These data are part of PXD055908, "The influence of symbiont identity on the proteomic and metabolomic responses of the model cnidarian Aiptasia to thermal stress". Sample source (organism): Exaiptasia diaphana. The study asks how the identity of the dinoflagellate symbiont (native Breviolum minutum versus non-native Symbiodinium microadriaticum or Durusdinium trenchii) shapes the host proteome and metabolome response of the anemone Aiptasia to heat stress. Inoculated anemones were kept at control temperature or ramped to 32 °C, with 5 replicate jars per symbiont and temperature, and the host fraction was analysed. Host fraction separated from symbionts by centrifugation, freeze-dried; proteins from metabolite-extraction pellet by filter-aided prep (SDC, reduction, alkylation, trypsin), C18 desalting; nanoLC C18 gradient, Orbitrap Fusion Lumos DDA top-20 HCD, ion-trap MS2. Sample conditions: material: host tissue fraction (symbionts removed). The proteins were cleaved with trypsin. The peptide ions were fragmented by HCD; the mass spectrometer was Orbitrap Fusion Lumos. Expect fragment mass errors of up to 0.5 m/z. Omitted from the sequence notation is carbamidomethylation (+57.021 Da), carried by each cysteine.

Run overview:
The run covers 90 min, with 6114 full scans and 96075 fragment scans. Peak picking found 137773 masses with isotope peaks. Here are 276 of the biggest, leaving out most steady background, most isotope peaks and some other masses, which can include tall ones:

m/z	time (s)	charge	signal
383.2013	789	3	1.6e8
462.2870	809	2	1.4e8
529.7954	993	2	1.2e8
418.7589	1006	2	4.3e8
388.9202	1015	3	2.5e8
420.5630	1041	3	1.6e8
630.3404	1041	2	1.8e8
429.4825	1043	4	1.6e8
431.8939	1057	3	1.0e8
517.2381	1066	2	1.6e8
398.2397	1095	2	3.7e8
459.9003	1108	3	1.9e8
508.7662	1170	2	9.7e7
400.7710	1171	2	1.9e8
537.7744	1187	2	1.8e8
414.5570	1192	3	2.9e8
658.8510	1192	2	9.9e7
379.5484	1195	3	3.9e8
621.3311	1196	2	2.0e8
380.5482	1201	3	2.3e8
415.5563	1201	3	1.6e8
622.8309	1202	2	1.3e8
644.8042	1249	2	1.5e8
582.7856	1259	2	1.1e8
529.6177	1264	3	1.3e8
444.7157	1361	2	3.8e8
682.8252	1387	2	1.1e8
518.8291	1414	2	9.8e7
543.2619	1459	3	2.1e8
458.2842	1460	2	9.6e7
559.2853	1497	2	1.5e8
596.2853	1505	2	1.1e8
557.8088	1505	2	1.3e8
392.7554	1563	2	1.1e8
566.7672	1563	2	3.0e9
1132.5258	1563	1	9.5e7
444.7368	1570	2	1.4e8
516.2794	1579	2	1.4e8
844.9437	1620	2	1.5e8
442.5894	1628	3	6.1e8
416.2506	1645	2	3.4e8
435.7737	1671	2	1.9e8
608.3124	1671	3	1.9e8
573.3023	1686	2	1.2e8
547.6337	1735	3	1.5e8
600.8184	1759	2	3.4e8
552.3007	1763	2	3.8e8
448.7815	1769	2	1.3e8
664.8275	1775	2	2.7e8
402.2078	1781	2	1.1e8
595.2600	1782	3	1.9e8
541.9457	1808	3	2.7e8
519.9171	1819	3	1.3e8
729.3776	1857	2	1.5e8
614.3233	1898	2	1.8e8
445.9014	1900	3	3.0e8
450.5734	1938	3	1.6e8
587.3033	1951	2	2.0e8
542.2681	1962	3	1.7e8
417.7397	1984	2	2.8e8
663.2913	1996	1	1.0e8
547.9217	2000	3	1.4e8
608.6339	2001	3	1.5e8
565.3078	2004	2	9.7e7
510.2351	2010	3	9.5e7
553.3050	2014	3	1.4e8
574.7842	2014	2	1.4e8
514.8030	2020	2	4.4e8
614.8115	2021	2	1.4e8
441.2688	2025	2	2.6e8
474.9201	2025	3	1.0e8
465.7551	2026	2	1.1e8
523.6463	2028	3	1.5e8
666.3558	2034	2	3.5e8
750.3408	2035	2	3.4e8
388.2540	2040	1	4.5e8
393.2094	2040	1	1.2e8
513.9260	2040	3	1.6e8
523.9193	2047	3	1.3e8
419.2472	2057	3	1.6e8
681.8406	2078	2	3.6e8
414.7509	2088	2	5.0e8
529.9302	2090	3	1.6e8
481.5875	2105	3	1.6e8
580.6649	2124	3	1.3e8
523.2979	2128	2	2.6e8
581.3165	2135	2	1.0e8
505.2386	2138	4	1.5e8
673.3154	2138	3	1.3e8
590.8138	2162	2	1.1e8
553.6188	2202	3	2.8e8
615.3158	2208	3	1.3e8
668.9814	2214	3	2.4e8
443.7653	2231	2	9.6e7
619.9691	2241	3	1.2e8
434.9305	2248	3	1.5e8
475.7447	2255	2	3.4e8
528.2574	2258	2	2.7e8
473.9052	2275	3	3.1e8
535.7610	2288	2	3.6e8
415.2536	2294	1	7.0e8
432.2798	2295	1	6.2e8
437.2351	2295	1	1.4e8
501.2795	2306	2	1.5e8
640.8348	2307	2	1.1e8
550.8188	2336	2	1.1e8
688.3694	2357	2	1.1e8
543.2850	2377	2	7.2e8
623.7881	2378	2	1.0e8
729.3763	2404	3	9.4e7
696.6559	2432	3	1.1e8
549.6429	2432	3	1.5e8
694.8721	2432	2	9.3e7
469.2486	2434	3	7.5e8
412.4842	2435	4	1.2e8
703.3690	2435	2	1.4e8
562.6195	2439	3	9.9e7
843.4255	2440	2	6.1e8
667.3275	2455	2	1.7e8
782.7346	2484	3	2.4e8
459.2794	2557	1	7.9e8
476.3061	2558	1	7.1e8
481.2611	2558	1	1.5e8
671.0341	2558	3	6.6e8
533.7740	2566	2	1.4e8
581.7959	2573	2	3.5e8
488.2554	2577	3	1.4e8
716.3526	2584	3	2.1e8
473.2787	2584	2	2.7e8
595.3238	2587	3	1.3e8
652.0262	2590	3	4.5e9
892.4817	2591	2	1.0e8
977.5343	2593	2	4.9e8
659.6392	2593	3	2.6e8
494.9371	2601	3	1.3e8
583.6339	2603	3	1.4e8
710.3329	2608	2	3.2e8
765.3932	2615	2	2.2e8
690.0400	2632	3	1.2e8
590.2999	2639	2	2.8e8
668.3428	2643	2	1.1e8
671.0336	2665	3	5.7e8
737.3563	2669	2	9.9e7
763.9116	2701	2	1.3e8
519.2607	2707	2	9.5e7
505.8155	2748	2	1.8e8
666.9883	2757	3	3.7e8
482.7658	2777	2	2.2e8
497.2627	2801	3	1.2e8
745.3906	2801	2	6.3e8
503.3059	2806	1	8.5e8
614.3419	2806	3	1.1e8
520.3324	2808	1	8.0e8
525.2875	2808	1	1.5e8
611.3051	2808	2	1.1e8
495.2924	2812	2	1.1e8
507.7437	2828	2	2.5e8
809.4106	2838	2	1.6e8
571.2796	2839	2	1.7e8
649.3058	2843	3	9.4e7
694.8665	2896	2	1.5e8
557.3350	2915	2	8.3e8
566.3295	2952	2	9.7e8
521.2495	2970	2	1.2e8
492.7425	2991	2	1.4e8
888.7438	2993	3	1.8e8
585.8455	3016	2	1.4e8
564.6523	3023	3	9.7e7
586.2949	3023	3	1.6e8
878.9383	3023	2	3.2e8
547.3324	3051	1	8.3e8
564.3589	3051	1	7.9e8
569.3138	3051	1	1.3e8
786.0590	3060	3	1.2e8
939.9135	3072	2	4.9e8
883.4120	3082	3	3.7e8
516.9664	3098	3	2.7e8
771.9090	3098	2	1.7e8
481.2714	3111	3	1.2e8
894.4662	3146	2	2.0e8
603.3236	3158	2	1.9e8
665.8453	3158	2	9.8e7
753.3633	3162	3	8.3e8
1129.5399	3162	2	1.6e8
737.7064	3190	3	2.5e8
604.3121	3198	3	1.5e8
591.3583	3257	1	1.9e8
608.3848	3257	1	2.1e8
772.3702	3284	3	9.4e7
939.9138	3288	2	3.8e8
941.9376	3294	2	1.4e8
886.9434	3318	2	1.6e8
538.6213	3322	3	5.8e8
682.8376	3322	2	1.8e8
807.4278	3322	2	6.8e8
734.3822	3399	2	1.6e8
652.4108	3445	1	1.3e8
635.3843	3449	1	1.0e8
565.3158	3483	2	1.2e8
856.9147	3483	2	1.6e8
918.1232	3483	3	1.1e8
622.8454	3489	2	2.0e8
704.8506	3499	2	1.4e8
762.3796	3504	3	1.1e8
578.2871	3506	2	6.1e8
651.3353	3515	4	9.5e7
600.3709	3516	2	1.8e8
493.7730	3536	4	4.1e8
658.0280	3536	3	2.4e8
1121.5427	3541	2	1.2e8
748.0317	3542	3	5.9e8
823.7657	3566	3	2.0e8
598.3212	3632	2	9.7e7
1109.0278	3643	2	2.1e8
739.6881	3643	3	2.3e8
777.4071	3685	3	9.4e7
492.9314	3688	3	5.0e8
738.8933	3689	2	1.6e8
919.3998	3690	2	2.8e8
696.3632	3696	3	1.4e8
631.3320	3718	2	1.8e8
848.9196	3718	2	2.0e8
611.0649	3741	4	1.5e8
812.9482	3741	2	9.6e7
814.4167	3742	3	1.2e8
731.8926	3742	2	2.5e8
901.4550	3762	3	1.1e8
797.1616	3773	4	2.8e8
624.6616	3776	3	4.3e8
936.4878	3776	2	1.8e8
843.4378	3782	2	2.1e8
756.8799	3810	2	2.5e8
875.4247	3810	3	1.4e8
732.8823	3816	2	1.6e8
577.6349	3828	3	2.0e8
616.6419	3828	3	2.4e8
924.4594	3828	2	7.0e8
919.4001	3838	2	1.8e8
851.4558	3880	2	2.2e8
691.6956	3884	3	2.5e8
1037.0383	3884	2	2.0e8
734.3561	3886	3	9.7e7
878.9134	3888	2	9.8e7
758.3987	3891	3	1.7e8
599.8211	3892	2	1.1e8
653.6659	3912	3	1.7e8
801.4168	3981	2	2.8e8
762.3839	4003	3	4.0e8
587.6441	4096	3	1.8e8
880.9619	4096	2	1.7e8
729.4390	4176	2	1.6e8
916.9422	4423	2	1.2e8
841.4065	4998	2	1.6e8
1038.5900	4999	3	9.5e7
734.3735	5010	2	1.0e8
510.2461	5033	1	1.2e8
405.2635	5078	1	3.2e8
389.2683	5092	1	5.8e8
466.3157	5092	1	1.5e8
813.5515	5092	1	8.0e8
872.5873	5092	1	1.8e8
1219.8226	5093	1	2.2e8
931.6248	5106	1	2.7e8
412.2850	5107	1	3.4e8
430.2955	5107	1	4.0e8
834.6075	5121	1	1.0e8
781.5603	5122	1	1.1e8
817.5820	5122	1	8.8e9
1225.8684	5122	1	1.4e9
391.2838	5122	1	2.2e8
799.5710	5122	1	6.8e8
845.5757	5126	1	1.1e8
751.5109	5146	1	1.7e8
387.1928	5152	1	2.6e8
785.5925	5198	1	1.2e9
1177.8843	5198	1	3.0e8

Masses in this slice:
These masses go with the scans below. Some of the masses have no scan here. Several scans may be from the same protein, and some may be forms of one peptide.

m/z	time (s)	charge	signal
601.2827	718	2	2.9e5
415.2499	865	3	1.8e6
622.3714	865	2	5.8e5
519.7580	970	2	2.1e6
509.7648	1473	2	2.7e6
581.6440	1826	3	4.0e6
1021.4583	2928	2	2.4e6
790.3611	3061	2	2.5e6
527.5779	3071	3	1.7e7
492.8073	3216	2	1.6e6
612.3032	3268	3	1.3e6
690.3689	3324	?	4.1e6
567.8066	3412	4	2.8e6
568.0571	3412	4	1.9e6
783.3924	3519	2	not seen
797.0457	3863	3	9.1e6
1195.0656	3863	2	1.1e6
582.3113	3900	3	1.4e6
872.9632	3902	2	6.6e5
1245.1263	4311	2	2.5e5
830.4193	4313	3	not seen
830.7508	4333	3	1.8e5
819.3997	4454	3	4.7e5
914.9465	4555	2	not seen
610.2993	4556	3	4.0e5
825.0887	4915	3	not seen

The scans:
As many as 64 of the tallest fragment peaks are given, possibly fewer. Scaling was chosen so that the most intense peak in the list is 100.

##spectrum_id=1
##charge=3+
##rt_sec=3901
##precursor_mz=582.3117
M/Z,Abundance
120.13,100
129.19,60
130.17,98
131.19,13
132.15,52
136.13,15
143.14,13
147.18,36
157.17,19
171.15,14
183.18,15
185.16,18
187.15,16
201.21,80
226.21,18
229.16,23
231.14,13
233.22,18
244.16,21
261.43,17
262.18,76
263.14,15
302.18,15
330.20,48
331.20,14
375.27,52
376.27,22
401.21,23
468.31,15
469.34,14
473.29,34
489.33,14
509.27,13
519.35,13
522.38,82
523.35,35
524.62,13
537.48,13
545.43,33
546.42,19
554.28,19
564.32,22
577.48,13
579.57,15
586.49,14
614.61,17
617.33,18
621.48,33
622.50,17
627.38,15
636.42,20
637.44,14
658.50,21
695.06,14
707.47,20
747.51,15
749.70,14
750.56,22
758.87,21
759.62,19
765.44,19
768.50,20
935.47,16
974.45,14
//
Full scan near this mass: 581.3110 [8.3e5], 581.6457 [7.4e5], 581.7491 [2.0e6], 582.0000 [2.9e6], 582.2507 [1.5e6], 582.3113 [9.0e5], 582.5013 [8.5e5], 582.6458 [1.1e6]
Interpreted peaks: y1-H2O (129.19), y1-NH3 (130.17), y1 (147.18), a2 (201.21), b2 (229.16), y2-H2O (244.16), y2 (262.18), a3 (330.20), y3 (375.27), y5 (545.43), y10++ (579.57), y6 (658.50), y13++ (758.87), b8 (974.45)
Ranked matches:
#1 DLETEKEELLGIIDK [98%]

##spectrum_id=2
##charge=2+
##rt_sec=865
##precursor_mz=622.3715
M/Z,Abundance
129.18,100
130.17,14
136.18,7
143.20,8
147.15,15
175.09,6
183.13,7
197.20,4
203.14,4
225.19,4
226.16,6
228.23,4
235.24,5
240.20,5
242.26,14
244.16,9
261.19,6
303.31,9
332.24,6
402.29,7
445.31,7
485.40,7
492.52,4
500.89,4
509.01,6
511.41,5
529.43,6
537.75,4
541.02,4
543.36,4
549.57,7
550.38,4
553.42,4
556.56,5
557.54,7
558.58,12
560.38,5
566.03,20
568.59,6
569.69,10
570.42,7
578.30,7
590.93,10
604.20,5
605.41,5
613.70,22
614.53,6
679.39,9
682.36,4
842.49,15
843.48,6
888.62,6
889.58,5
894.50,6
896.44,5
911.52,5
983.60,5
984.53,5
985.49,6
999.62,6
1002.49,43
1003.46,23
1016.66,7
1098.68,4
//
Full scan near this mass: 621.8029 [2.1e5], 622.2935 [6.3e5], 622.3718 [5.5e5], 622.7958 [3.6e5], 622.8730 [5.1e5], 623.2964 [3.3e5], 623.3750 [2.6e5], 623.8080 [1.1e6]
Interpreted peaks: y1-H2O (129.18), y1 (147.15), b2 (228.23), y2-NH3 (244.16), y2 (261.19), y3 (332.24), y4 (445.31), y5-NH3 (543.36), y10++ (558.58), y5 (560.38), parent-H2O++ (613.70), y8 (888.62), b8-H2O (894.50), b9 (983.60), y9-NH3 (999.62), y9 (1016.66), y10-NH3 (1098.68)
Ranked matches:
#1 KVQSLKDIANK [99%]

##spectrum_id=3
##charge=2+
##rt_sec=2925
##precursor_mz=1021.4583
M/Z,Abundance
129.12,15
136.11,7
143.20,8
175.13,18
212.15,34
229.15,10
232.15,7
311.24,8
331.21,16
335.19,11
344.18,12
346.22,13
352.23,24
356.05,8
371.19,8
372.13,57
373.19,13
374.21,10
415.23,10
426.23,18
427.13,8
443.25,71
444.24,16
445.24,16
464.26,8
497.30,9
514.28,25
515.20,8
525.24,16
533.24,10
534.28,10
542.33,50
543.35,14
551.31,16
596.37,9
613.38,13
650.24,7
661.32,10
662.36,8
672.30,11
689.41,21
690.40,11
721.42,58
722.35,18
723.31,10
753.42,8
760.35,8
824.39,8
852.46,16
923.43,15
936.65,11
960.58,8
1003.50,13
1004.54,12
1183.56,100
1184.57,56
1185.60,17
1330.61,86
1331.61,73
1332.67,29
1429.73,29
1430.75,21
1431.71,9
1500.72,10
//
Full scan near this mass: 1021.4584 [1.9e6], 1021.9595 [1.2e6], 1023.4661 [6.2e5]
Interpreted peaks: imm(Y) (136.11), a2 (143.20), y1 (175.13), y3 (464.26), a5 (514.28), b5-NH3 (525.24), y4-H2O (533.24), b5 (542.33), b5 isotope (543.35), y4 (551.31), b6-NH3 (596.37), b6 (613.38), y5 (650.24), y6 (721.42), y6 isotope (722.35), y8 (923.43), y16++ (936.65), y9-NH3 (1003.50), y10 (1183.56), y10 isotope (1184.57), y11 (1330.61), y11 isotope (1331.61), y12 (1429.73), y12 isotope (1430.75), y13 (1500.72)
Ranked matches:
#1 AVPNCAVFYPSDAVSCER [99%]

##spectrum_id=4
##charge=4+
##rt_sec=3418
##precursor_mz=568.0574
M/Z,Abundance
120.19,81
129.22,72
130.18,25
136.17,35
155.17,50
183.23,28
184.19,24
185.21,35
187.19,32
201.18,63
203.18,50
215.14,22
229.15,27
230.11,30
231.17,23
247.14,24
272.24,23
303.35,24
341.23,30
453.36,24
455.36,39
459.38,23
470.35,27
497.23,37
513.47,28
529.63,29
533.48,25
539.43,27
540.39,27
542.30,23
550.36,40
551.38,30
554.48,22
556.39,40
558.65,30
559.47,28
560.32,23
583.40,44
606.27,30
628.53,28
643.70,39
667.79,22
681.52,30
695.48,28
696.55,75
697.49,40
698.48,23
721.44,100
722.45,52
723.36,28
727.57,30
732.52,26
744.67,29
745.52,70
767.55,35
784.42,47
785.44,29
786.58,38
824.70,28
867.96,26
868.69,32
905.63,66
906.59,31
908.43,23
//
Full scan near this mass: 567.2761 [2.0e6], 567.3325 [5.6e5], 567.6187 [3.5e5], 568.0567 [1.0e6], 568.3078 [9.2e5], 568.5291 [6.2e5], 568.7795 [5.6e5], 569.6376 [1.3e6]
Interpreted peaks: imm(F) (120.19), y1-H2O (129.22), a2 (203.18), y3 (341.23), y4-NH3 (453.36), b4 (459.38), y4 (470.35), y5 (583.40), b5 (606.27), y6 (696.55), y6 isotope (697.49), y7 (767.55), y16++ (905.63)
Ranked matches:
#1 VMDLFTVKPIDQNALIEHGK with an M+1 precursor [99%]

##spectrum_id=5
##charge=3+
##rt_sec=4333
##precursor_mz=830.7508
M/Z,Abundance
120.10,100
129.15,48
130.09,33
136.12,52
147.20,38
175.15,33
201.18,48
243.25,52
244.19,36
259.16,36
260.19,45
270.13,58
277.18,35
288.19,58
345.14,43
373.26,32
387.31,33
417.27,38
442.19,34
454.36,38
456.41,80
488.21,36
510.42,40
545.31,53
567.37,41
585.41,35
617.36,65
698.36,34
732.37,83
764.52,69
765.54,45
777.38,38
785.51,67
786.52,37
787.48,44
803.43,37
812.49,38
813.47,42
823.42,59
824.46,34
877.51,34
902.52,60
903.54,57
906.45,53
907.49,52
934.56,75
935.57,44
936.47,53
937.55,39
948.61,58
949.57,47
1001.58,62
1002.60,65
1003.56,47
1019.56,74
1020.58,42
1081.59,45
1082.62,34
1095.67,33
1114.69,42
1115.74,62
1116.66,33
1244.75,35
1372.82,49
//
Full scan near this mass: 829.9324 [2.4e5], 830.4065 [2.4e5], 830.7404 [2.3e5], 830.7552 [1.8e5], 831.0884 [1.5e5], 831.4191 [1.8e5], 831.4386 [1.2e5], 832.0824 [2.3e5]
Interpreted peaks: imm(F) (120.10), y1-H2O (129.15), y1 (147.20), y7 (764.52), b8 (777.38), y8 (877.51), b9 (906.45), y9 (934.56), y9 isotope (935.57), b10 (1019.56), b10 isotope (1020.58), y10 (1081.59), y10 isotope (1082.62)
Ranked matches:
#1 VPQSGPPNELLEM(ox)FGISASCIVK with an M+1 precursor [90%]

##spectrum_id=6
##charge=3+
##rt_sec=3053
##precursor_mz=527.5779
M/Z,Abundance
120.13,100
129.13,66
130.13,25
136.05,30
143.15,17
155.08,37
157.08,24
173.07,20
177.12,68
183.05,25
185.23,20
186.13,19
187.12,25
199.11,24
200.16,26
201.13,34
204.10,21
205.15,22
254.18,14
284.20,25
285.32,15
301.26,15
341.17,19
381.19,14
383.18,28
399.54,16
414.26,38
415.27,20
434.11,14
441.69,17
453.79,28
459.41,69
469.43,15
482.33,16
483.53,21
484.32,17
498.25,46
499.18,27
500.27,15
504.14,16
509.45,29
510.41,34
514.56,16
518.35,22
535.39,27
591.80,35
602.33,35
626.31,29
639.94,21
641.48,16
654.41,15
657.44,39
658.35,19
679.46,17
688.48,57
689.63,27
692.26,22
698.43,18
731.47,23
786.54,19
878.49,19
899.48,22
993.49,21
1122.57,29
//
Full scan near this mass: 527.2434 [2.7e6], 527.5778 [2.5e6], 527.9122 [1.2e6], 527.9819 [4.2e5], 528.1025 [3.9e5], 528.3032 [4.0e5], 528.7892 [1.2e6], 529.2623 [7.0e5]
Interpreted peaks: imm(F) (120.13), y1-H2O (129.13), a2 (177.12), b2-H2O or y2-NH3 (187.12), y2 (204.10), b2 (205.15), b3-H2O (284.20), y3 (341.17), y12+++ (459.41), y5 (602.33), y11++ (639.94), y12++ (688.48), y6 (731.47), y7 (878.49), y8 (993.49), y9 (1122.57)
Ranked matches:
#1 GFPGVEDFENFHGK with an M+1 precursor [99%]

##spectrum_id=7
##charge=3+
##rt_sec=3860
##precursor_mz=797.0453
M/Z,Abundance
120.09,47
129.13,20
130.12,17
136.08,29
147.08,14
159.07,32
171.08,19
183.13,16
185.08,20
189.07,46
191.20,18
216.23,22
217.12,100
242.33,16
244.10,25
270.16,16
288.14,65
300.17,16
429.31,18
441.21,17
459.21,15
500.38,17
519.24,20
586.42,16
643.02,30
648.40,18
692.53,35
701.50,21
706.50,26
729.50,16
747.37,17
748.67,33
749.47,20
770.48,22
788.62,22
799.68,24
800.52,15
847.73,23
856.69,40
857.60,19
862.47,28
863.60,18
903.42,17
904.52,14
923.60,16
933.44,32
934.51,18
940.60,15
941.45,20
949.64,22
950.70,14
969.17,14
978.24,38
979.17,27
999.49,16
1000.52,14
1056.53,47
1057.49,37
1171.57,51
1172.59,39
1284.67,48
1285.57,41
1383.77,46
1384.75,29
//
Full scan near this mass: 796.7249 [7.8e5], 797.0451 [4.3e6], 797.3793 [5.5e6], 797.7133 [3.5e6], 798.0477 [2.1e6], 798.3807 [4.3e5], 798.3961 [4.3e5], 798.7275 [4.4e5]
Interpreted peaks: imm(F) (120.09), imm(W) (159.07), a2 (189.07), b2 (217.12), b3-H2O (270.16), b3 (288.14), y8++ (500.38), y4 (519.24), y10++ (586.42), y11++ (643.02), y5 (648.40), y12++ (692.53), y18+++ (701.50), y6-H2O (729.50), y6 (747.37), y13++ (748.67), y14++ (799.68), y15++ (856.69), y7 (862.47), y7 isotope (863.60), y16-H2O++ (940.60), y16++ (949.64), y17-H2O++ (969.17), y17++ (978.24), y8 (999.49), y9 (1056.53), y9 isotope (1057.49), y10 (1171.57), y10 isotope (1172.59), y11 (1284.67), y11 isotope (1285.57), y12 (1383.77), y12 isotope (1384.75)
Ranked matches:
#1 SEAFGWNTIVLDGHDVEALCR [99%]

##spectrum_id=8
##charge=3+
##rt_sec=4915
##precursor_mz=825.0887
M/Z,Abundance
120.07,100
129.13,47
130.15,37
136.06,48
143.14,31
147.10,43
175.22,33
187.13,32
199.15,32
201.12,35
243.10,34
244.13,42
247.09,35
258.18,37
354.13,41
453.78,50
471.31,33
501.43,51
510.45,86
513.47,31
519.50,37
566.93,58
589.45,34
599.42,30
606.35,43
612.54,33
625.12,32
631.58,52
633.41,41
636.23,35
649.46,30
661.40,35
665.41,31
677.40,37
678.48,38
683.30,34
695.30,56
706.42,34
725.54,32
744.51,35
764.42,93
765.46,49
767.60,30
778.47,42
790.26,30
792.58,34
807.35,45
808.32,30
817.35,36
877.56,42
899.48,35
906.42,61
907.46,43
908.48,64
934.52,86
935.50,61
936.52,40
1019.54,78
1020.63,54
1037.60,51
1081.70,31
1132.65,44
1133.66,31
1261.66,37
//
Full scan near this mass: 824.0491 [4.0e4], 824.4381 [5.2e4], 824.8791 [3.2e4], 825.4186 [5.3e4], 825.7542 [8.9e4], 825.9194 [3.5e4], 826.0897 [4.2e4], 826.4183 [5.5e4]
Interpreted peaks: imm(F) (120.07), y1-H2O (129.13), y1 (147.10), b11++ (566.93), y5 (606.35), b12++ (631.58), y6 (677.40), y7 (764.42), y7 isotope (765.46), y8 (877.56), b9 (906.42), b9 isotope (907.46), y9 (934.52), y9 isotope (935.50), b10 (1019.54), b10 isotope (1020.63), y10 (1081.70), b11 (1132.65), b11 isotope (1133.66), b12 (1261.66)
Ranked matches:
#1 VPQSGPPNELLEMFGISASCIVK [99%]

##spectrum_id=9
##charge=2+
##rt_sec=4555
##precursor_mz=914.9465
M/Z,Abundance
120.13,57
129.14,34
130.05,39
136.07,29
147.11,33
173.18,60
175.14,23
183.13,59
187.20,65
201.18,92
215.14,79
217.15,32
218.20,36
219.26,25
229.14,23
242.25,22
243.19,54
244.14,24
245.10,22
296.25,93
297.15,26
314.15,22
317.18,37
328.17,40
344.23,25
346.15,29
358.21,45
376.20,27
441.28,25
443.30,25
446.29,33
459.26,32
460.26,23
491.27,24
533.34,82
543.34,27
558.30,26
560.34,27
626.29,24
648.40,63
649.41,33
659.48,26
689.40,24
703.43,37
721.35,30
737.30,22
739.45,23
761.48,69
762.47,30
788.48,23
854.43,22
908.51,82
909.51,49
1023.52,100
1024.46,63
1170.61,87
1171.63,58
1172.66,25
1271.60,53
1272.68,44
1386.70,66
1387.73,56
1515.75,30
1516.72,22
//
Interpreted peaks: imm(F) (120.13), y1-H2O (129.14), y1 (147.11), a2 (173.18), b2-H2O (183.13), b2 (201.18), y2 (218.20), b3-H2O (296.25), b3 (314.15), y3 (317.18), b4 (443.30), y4 (446.29), y5 (533.34), b5 (558.30), y6 (648.40), y6 isotope (649.41), b6 (659.48), y7 (761.48), y7 isotope (762.47), b7-H2O (788.48), y8 (908.51), y8 isotope (909.51), y9 (1023.52), y9 isotope (1024.46), y10 (1170.61), y10 isotope (1171.63), y11 (1271.60), y11 isotope (1272.68), y12 (1386.70), y12 isotope (1387.73), y13 (1515.75), y13 isotope (1516.72)
Ranked matches:
#1 VTLEDTFDFLDSEVAK [99%]

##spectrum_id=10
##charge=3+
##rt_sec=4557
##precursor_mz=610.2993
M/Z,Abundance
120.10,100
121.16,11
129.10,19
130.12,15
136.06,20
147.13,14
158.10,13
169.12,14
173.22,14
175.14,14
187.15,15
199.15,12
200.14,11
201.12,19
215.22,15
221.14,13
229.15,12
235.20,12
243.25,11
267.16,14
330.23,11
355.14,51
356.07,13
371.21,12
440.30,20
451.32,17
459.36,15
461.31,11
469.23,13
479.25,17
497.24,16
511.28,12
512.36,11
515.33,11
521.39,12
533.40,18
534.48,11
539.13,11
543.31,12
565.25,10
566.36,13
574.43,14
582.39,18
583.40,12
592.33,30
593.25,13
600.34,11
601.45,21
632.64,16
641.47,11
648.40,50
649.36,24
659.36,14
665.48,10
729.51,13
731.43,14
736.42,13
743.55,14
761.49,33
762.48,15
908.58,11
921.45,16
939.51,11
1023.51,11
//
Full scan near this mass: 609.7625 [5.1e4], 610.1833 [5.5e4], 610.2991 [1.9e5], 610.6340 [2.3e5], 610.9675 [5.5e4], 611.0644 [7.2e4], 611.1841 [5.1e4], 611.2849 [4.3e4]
Same neutral mass as scan 9, in a different charge state and at about the same time. The peaks in common include that scan's b6, y1, y5, y6, y7, y8 and y9.
Interpreted peaks: imm(F) (120.10), y1 (147.13), a2 (173.22), y5++ (267.16), b8++ (461.31), y5-H2O (515.33), y5 (533.40), y6 (648.40), y6 isotope (649.36), b6 (659.36), y7 (761.49), y7 isotope (762.48), y8 (908.58), b8 (921.45), y9 (1023.51)
Ranked matches:
#1 VTLEDTFDFLDSEVAK [99%]

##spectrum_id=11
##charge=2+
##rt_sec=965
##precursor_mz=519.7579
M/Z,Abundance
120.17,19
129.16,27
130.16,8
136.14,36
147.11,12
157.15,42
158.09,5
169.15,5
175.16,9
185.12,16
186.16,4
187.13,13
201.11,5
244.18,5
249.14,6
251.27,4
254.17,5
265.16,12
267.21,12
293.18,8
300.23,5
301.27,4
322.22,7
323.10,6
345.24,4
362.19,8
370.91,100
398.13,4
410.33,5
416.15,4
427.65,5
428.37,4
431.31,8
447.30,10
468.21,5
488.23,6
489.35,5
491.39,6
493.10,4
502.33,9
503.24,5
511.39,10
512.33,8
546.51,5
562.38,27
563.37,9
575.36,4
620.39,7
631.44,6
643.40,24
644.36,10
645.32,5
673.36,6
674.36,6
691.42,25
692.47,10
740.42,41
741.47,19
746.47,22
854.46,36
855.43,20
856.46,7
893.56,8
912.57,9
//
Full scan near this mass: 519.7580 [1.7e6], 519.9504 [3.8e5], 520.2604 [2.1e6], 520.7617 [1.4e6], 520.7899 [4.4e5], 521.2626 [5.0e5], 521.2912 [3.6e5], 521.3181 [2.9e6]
Interpreted peaks: y1-H2O (129.16), imm(Y) (136.14), y1 (147.11), a2 (157.15), b2 (185.12), y3-NH3 (345.24), y3 (362.19), y4 (491.39), y5 (562.38), y5 isotope (563.37), y6-H2O (673.36), y6 (691.42), y6 isotope (692.47), y7 (854.46), y7 isotope (855.43)
Ranked matches:
#1 ALYEAENTK [98%]

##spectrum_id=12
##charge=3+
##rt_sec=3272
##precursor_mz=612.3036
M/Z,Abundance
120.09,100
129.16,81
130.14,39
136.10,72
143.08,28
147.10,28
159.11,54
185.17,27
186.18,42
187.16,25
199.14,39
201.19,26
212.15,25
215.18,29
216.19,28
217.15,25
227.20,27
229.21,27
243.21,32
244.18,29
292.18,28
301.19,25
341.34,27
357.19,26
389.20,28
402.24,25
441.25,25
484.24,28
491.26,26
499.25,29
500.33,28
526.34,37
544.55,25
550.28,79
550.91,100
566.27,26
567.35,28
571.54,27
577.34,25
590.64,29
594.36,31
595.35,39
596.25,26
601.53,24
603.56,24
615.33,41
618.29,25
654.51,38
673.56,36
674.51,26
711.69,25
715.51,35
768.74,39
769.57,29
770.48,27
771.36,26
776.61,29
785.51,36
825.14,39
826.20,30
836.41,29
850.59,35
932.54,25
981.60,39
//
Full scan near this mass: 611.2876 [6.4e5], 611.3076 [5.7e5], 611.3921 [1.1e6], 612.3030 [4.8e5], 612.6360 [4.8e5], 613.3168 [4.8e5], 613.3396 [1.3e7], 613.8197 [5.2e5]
Interpreted peaks: imm(F) (120.09), imm(Y) (136.10), a2 (159.11), y3 (389.20), b9-H2O++ (491.26), y4 (526.34), y9++ (590.64), y10++ (654.51), y5 (673.56), y12++ (776.61), y13++ (825.14), y6 (836.41)
Ranked matches:
#1 DAPEDKLETYFHLTR [98%]

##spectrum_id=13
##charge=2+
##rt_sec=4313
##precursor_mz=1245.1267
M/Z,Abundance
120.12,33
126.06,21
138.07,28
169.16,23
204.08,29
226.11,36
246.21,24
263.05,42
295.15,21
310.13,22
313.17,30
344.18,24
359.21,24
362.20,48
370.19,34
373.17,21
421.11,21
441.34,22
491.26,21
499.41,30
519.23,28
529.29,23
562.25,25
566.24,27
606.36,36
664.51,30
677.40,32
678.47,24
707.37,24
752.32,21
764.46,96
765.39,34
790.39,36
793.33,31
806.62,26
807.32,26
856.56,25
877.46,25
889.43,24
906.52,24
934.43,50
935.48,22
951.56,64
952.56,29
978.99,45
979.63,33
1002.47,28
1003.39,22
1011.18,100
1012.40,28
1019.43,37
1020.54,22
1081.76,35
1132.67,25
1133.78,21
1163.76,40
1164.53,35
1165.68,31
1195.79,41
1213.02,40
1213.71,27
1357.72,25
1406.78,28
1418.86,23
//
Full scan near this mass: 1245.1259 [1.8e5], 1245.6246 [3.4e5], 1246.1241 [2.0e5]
Against scan 8, this peptide measures about 15.99 Da heavier. Shared peaks include that scan's b10, b11, y5, y6, y7, y8, y9 and y10.
Interpreted peaks: imm(F) (120.12), a2 (169.16), y2 (246.21), y3 (359.21), a5 (441.34), y4 (519.23), b6 (566.24), y5 (606.36), y6 (677.40), y7 (764.46), y7 isotope (765.39), y8 (877.46), b9-NH3 (889.43), b9 (906.52), y9 (934.43), y9 isotope (935.48), b10-NH3 (1002.47), b10-NH3 isotope (1003.39), y18++ (1011.18), b10 (1019.43), b10 isotope (1020.54), y10 (1081.76), b11 (1132.67), b11 isotope (1133.78), y22++ (1195.79), y12 (1357.72)
Ranked matches:
#1 VPQSGPPNELLEM(ox)FGISASCIVK [99%]

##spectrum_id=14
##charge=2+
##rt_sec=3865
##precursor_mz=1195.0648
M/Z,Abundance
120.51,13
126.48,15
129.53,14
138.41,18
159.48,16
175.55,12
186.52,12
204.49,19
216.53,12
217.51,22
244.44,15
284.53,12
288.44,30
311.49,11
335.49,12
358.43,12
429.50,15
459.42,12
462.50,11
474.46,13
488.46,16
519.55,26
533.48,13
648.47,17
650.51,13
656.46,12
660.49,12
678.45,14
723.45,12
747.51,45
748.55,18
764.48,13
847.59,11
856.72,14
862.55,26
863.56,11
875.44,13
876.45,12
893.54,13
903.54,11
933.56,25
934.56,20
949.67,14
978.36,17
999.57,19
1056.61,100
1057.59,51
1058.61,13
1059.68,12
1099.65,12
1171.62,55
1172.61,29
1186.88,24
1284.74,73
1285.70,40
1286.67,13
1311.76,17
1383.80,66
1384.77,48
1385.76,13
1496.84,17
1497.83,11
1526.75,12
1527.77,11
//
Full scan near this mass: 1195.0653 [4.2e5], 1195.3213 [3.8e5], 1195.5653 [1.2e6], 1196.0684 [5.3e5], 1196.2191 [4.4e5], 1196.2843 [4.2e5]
Same neutral mass as scan 7, at another charge and at about the same time. Recurring here: scan 7's y8, y9, y10, y11, y12, y15++, y16++ and y17++.
Interpreted peaks: b3 (288.44), y4 (519.55), y5 (648.47), a6 (650.51), b6-H2O (660.49), b6 (678.45), y6 (747.51), y6 isotope (748.55), a7 (764.48), y15++ (856.72), y7 (862.55), y7 isotope (863.56), b8-H2O (875.44), b8 (893.54), y16++ (949.67), y17++ (978.36), y8 (999.57), y9 (1056.61), y9 isotope (1057.59), y10 (1171.62), y10 isotope (1172.61), y11 (1284.74), y11 isotope (1285.70), y12 (1383.80), y12 isotope (1384.77), y13 (1496.84), y13 isotope (1497.83)
Ranked matches:
#1 SEAFGWNTIVLDGHDVEALCR [99%]

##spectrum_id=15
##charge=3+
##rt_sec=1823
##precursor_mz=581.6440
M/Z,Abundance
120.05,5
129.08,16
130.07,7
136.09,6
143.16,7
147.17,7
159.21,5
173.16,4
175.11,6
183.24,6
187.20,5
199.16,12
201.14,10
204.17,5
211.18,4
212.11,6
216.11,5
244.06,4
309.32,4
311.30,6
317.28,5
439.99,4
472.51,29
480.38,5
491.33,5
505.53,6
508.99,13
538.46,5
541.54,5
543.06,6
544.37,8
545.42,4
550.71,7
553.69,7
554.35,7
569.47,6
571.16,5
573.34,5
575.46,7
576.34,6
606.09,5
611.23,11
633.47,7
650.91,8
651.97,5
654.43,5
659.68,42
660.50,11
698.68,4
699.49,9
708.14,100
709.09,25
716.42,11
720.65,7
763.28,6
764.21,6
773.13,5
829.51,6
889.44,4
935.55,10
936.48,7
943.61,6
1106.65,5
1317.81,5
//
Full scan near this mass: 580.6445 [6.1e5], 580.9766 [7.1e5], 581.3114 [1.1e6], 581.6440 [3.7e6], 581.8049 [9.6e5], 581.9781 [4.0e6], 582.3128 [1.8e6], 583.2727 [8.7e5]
Interpreted peaks: imm(Y) (136.09), y3++ (159.21), a2 (173.16), y1 (175.11), b2 (201.14), y3 (317.28), y9++ or y13+++ (472.51), y14-H2O+++ (508.99), y5 (544.37), y11++ (611.23), y12++ (659.68), y13++ (708.14), y7 (716.42), y8 (829.51), y9 (943.61), y10 (1106.65), y12 (1317.81)
Ranked matches:
#1 LSQPPNYNLGDKVAAR [99%]

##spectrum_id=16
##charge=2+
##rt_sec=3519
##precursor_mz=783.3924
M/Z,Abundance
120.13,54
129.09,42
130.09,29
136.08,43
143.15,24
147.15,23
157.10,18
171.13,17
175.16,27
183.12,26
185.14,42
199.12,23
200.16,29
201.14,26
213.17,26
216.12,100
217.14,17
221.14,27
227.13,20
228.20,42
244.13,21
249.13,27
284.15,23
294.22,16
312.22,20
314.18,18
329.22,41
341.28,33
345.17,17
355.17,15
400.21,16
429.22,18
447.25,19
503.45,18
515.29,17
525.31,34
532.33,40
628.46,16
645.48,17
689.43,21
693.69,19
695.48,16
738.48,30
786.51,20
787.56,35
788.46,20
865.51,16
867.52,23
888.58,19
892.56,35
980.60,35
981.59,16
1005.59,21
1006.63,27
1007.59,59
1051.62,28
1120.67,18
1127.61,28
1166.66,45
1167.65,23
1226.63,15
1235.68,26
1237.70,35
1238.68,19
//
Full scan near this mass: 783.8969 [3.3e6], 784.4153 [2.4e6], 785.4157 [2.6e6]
Interpreted peaks: y1-H2O (129.09), imm(Y) (136.08), y1 (147.15), b2-NH3 (199.12), b2 (216.12), b3-NH3 (312.22), b3 (329.22), b4 (400.21), b5 (515.29), y4 (525.31), y6 (738.48), y7 (867.52), y8 (980.60), y8 isotope (981.59), y9 (1051.62), y10 (1166.66), y10 isotope (1167.65), y11 (1237.70), y11 isotope (1238.68)
Ranked matches:
#1 TNLADALENVYQSK [99%]

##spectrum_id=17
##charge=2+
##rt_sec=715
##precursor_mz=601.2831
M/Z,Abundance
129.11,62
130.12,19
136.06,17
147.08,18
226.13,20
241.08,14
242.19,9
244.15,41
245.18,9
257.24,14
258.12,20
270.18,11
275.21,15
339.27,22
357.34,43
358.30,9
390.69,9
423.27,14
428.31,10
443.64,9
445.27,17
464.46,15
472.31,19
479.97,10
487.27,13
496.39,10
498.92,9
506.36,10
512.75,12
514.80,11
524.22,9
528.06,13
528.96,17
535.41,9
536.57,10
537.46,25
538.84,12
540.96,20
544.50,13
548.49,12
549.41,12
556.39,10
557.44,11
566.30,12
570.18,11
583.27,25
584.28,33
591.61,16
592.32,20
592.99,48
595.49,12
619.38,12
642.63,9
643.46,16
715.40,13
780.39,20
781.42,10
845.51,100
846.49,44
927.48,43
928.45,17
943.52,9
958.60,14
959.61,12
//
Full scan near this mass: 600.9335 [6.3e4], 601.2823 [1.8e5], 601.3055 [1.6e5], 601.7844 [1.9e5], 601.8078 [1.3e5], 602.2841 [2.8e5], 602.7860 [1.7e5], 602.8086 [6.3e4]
Interpreted peaks: y1-H2O (129.11), imm(Y) (136.06), y1 (147.08), b2-H2O (241.08), y4++ (244.15), y2-H2O (257.24), y2 (275.21), y7++ (472.31), y4 (487.27), parent-H2O++ (592.32), y5 (643.46), b5 (715.40), y6 (780.39), y6 isotope (781.42), b7 (927.48), b7 isotope (928.45), y7 (943.52)
Ranked matches:
#1 (ac)-SEYHRPDQK [99%]

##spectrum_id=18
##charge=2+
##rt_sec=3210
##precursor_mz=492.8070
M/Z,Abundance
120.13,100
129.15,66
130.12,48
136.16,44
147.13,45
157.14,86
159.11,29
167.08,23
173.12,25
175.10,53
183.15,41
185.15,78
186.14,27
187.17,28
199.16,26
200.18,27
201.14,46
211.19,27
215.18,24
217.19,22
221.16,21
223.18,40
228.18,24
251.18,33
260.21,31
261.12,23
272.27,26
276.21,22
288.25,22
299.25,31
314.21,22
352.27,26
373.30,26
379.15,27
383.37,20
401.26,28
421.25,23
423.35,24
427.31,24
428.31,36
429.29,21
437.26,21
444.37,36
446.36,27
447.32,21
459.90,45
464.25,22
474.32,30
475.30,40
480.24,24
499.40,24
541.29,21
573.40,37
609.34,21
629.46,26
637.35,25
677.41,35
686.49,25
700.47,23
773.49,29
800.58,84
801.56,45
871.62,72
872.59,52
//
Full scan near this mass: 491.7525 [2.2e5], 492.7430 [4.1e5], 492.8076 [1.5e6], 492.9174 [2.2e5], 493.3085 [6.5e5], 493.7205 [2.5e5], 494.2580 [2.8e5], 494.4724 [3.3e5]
Interpreted peaks: y1-H2O (129.15), y1 (147.13), a2 (157.14), b2-H2O (167.08), b2 (185.15), y2 (260.21), b3 (299.25), y3 (373.30), y4-NH3 or y8-H2O++ (427.31), y4 (444.37), b5 (541.29), y5 (573.40), y6 (686.49), y7 (800.58), y7 isotope (801.56), y8 (871.62), y8 isotope (872.59)
Ranked matches:
#1 IANLEALLK [99%]

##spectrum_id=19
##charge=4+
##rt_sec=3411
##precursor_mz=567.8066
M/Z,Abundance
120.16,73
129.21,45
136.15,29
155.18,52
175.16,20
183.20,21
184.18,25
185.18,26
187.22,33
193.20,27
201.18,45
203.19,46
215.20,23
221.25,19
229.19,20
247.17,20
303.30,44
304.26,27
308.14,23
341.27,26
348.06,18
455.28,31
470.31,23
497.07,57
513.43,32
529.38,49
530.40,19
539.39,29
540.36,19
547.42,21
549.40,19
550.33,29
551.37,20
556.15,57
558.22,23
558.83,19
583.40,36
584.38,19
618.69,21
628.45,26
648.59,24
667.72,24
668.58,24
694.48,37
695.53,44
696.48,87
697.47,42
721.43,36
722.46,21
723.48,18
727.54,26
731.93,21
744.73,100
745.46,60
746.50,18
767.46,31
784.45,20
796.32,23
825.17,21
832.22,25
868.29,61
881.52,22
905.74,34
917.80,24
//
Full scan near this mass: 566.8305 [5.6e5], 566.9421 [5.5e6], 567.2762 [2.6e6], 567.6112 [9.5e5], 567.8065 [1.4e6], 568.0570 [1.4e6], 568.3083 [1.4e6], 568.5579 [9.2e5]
Interpreted peaks: imm(F) (120.16), y1-H2O (129.21), a2 (203.19), y3 (341.27), y4 (470.31), y5 (583.40), b12++ (694.48), y6 (696.48), y6 isotope (697.47), y13++ (731.93), y7 (767.46), y15++ (832.22), y8 (881.52), y16++ (905.74)
Ranked matches:
#1 VMDLFTVKPIDQNALIEHGK [99%]

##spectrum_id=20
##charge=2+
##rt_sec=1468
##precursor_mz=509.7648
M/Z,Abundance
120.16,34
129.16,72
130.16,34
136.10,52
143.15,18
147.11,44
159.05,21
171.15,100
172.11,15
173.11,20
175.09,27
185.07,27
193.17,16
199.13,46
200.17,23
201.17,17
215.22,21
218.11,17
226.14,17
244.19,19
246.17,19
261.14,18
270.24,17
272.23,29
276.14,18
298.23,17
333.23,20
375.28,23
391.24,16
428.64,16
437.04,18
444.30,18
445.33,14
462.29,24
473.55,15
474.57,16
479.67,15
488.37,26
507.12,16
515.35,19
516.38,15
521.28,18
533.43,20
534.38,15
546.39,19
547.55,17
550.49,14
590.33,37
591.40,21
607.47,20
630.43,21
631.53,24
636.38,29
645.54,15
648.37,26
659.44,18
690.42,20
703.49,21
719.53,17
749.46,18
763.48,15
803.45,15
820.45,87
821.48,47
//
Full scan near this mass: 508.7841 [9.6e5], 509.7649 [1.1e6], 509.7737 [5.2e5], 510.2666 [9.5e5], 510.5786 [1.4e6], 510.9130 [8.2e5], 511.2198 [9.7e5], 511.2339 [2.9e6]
Interpreted peaks: y1-H2O (129.16), y1 (147.11), a2 (171.15), b2 (199.13), y2 (246.17), b3 (270.24), y6++ (375.28), y4 (521.28), y5 (636.38), y6 (749.46), y7 (820.45), y7 isotope (821.48)
Ranked matches:
#1 VVALDCDVK [99%]

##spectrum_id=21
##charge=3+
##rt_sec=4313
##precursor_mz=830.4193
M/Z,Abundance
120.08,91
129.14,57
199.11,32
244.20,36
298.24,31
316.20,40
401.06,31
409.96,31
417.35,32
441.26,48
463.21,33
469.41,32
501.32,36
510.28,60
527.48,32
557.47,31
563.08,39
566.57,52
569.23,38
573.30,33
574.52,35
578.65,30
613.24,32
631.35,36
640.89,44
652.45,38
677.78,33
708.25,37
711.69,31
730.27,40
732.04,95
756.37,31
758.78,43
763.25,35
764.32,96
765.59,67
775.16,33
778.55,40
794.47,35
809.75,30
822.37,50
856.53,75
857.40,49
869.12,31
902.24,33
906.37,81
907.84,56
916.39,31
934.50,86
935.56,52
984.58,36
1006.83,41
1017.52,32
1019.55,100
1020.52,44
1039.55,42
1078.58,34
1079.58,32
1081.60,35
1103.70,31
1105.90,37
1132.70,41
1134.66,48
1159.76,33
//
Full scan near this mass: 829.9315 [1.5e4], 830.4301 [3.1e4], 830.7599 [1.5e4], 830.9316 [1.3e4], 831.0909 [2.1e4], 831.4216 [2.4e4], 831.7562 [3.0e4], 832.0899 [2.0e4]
The same neutral mass as scan 13, at another charge and at about the same time. Recurring here: scan 13's b9, b10, b11, y7, y9 and y10.
Interpreted peaks: imm(F) (120.08), y1-H2O (129.14), b12++ (631.35), y7 (764.32), b14++ (778.55), b9 (906.37), y9 (934.50), y9 isotope (935.56), b10 (1019.55), b10 isotope (1020.52), y19++ (1039.55), y10 (1081.60), b11 (1132.70)
Ranked matches:
#1 VPQSGPPNELLEM(ox)FGISASCIVK [99%]

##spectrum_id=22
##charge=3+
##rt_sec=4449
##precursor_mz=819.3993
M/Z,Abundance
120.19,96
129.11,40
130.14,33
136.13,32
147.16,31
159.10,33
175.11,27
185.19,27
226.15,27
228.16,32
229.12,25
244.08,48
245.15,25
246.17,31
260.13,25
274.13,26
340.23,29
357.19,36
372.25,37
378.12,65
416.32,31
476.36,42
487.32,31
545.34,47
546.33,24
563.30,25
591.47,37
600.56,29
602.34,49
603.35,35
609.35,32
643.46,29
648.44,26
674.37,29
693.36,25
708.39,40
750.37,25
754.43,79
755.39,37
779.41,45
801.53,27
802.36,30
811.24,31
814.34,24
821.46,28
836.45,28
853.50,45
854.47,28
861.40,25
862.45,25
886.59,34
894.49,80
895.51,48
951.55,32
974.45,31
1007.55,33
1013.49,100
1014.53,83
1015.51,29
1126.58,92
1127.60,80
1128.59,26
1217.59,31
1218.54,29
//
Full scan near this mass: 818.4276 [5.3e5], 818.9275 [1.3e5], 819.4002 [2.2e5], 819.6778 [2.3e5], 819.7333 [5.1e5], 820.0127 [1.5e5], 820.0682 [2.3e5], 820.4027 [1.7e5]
Interpreted peaks: imm(Y) (136.13), y1 (147.16), b4++ (244.08), y2 (246.17), b3 (372.25), y4 (476.36), b4 (487.32), y5 (591.47), b11-H2O++ (600.56), b11++ (609.35), y6 (754.43), y6 isotope (755.39), b14++ (802.36), y7-NH3 (836.45), y7 (853.50), y7 isotope (854.47), b8 (861.40), b9 (974.45), y8 (1013.49), y9 (1126.58), y9 isotope (1127.60), b11 (1217.59), b11 isotope (1218.54)
Ranked matches:
#1 EKNDTSSVLNEIICVYDTEVK [98%]

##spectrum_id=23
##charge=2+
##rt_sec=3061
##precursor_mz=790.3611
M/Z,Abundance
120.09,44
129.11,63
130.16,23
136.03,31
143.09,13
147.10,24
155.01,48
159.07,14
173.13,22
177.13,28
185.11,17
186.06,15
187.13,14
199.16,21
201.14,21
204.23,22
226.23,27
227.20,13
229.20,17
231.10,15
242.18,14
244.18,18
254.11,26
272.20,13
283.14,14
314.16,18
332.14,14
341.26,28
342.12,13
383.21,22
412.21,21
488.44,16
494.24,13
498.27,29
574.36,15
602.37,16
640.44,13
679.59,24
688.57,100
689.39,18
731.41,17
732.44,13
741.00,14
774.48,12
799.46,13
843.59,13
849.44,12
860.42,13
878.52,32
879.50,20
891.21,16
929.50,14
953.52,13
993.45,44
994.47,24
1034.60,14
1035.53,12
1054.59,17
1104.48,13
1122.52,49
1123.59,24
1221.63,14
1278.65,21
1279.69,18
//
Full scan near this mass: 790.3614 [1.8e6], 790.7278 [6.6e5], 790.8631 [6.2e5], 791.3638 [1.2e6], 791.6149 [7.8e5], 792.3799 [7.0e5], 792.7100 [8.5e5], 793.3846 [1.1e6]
Interpreted peaks: imm(F) (120.09), y1-H2O (129.11), y1 (147.10), a2 (177.13), y2 (204.23), y3 or b4-H2O (341.26), y4 or y8-H2O++ (488.44), y5 (602.37), y12++ (688.57), y6 (731.41), b8 (849.44), y7-H2O (860.42), y7 (878.52), y7 isotope (879.50), y8 (993.45), y8 isotope (994.47), y9 (1122.52), y9 isotope (1123.59), y10 (1221.63), y11 (1278.65), y11 isotope (1279.69)
Ranked matches:
#1 GFPGVEDFENFHGK [99%]

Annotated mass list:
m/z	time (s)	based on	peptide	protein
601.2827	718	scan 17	(ac)-SEYHRPDQK	transketolase (A0A913XI36)
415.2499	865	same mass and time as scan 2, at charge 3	KVQSLKDIANK	transketolase (A0A913XI36)
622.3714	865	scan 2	KVQSLKDIANK	transketolase (A0A913XI36)
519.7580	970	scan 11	ALYEAENTK	transketolase (A0A913XI36)
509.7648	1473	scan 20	VVALDCDVK	transketolase (A0A913XI36)
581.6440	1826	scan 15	LSQPPNYNLGDKVAAR	transketolase (A0A913XI36)
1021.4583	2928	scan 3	AVPNCAVFYPSDAVSCER	transketolase (A0A913XI36)
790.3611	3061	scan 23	GFPGVEDFENFHGK	transketolase (A0A913XI36)
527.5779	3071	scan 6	GFPGVEDFENFHGK with an M+1 precursor	transketolase (A0A913XI36)
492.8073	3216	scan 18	IANLEALLK	Uncharacterized protein (A0A913Y7F2)
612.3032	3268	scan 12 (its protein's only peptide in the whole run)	DAPEDKLETYFHLTR	FAD-binding FR-type domain-containing protein (A0A913WW67) (rests on one peptide)
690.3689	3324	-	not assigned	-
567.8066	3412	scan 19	VMDLFTVKPIDQNALIEHGK	transketolase (A0A913XI36)
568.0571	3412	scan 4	VMDLFTVKPIDQNALIEHGK with an M+1 precursor	transketolase (A0A913XI36)
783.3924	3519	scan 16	TNLADALENVYQSK	Uncharacterized protein (A0A913Y7F2)
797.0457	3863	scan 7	SEAFGWNTIVLDGHDVEALCR	transketolase (A0A913XI36)
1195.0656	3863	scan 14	SEAFGWNTIVLDGHDVEALCR	transketolase (A0A913XI36)
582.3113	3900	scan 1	DLETEKEELLGIIDK	Uncharacterized protein (A0A913Y7F2)
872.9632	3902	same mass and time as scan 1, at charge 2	DLETEKEELLGIIDK	Uncharacterized protein (A0A913Y7F2)
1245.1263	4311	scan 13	VPQSGPPNELLEM(ox)FGISASCIVK	transketolase (A0A913XI36)
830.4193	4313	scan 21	VPQSGPPNELLEM(ox)FGISASCIVK	transketolase (A0A913XI36)
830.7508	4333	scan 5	VPQSGPPNELLEM(ox)FGISASCIVK with an M+1 precursor	transketolase (A0A913XI36)
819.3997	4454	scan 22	EKNDTSSVLNEIICVYDTEVK	Uncharacterized protein (A0A913Y7F2)
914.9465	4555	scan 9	VTLEDTFDFLDSEVAK	Uncharacterized protein (A0A913Y7F2)
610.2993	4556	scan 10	VTLEDTFDFLDSEVAK	Uncharacterized protein (A0A913Y7F2)
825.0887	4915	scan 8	VPQSGPPNELLEMFGISASCIVK	transketolase (A0A913XI36)

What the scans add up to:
- Scans 1, 9, 10, 16, 18 and 22: 5 peptides of Uncharacterized protein (A0A913Y7F2). These scans cover residues 467-482, 1010-1023, 1681-1701, 2583-2591 and 3398-3412 of its 3647 residues.
- Scans 2, 3, 4, 5, 6, 7, 8, 11, 13, 14, 15, 17, 19, 20, 21 and 23: 10 peptides of transketolase (A0A913XI36). These scans cover residues 2-21, 207-236, 251-264, 307-322, 339-347, 443-460, 535-554 and 596-618 of its 625 residues.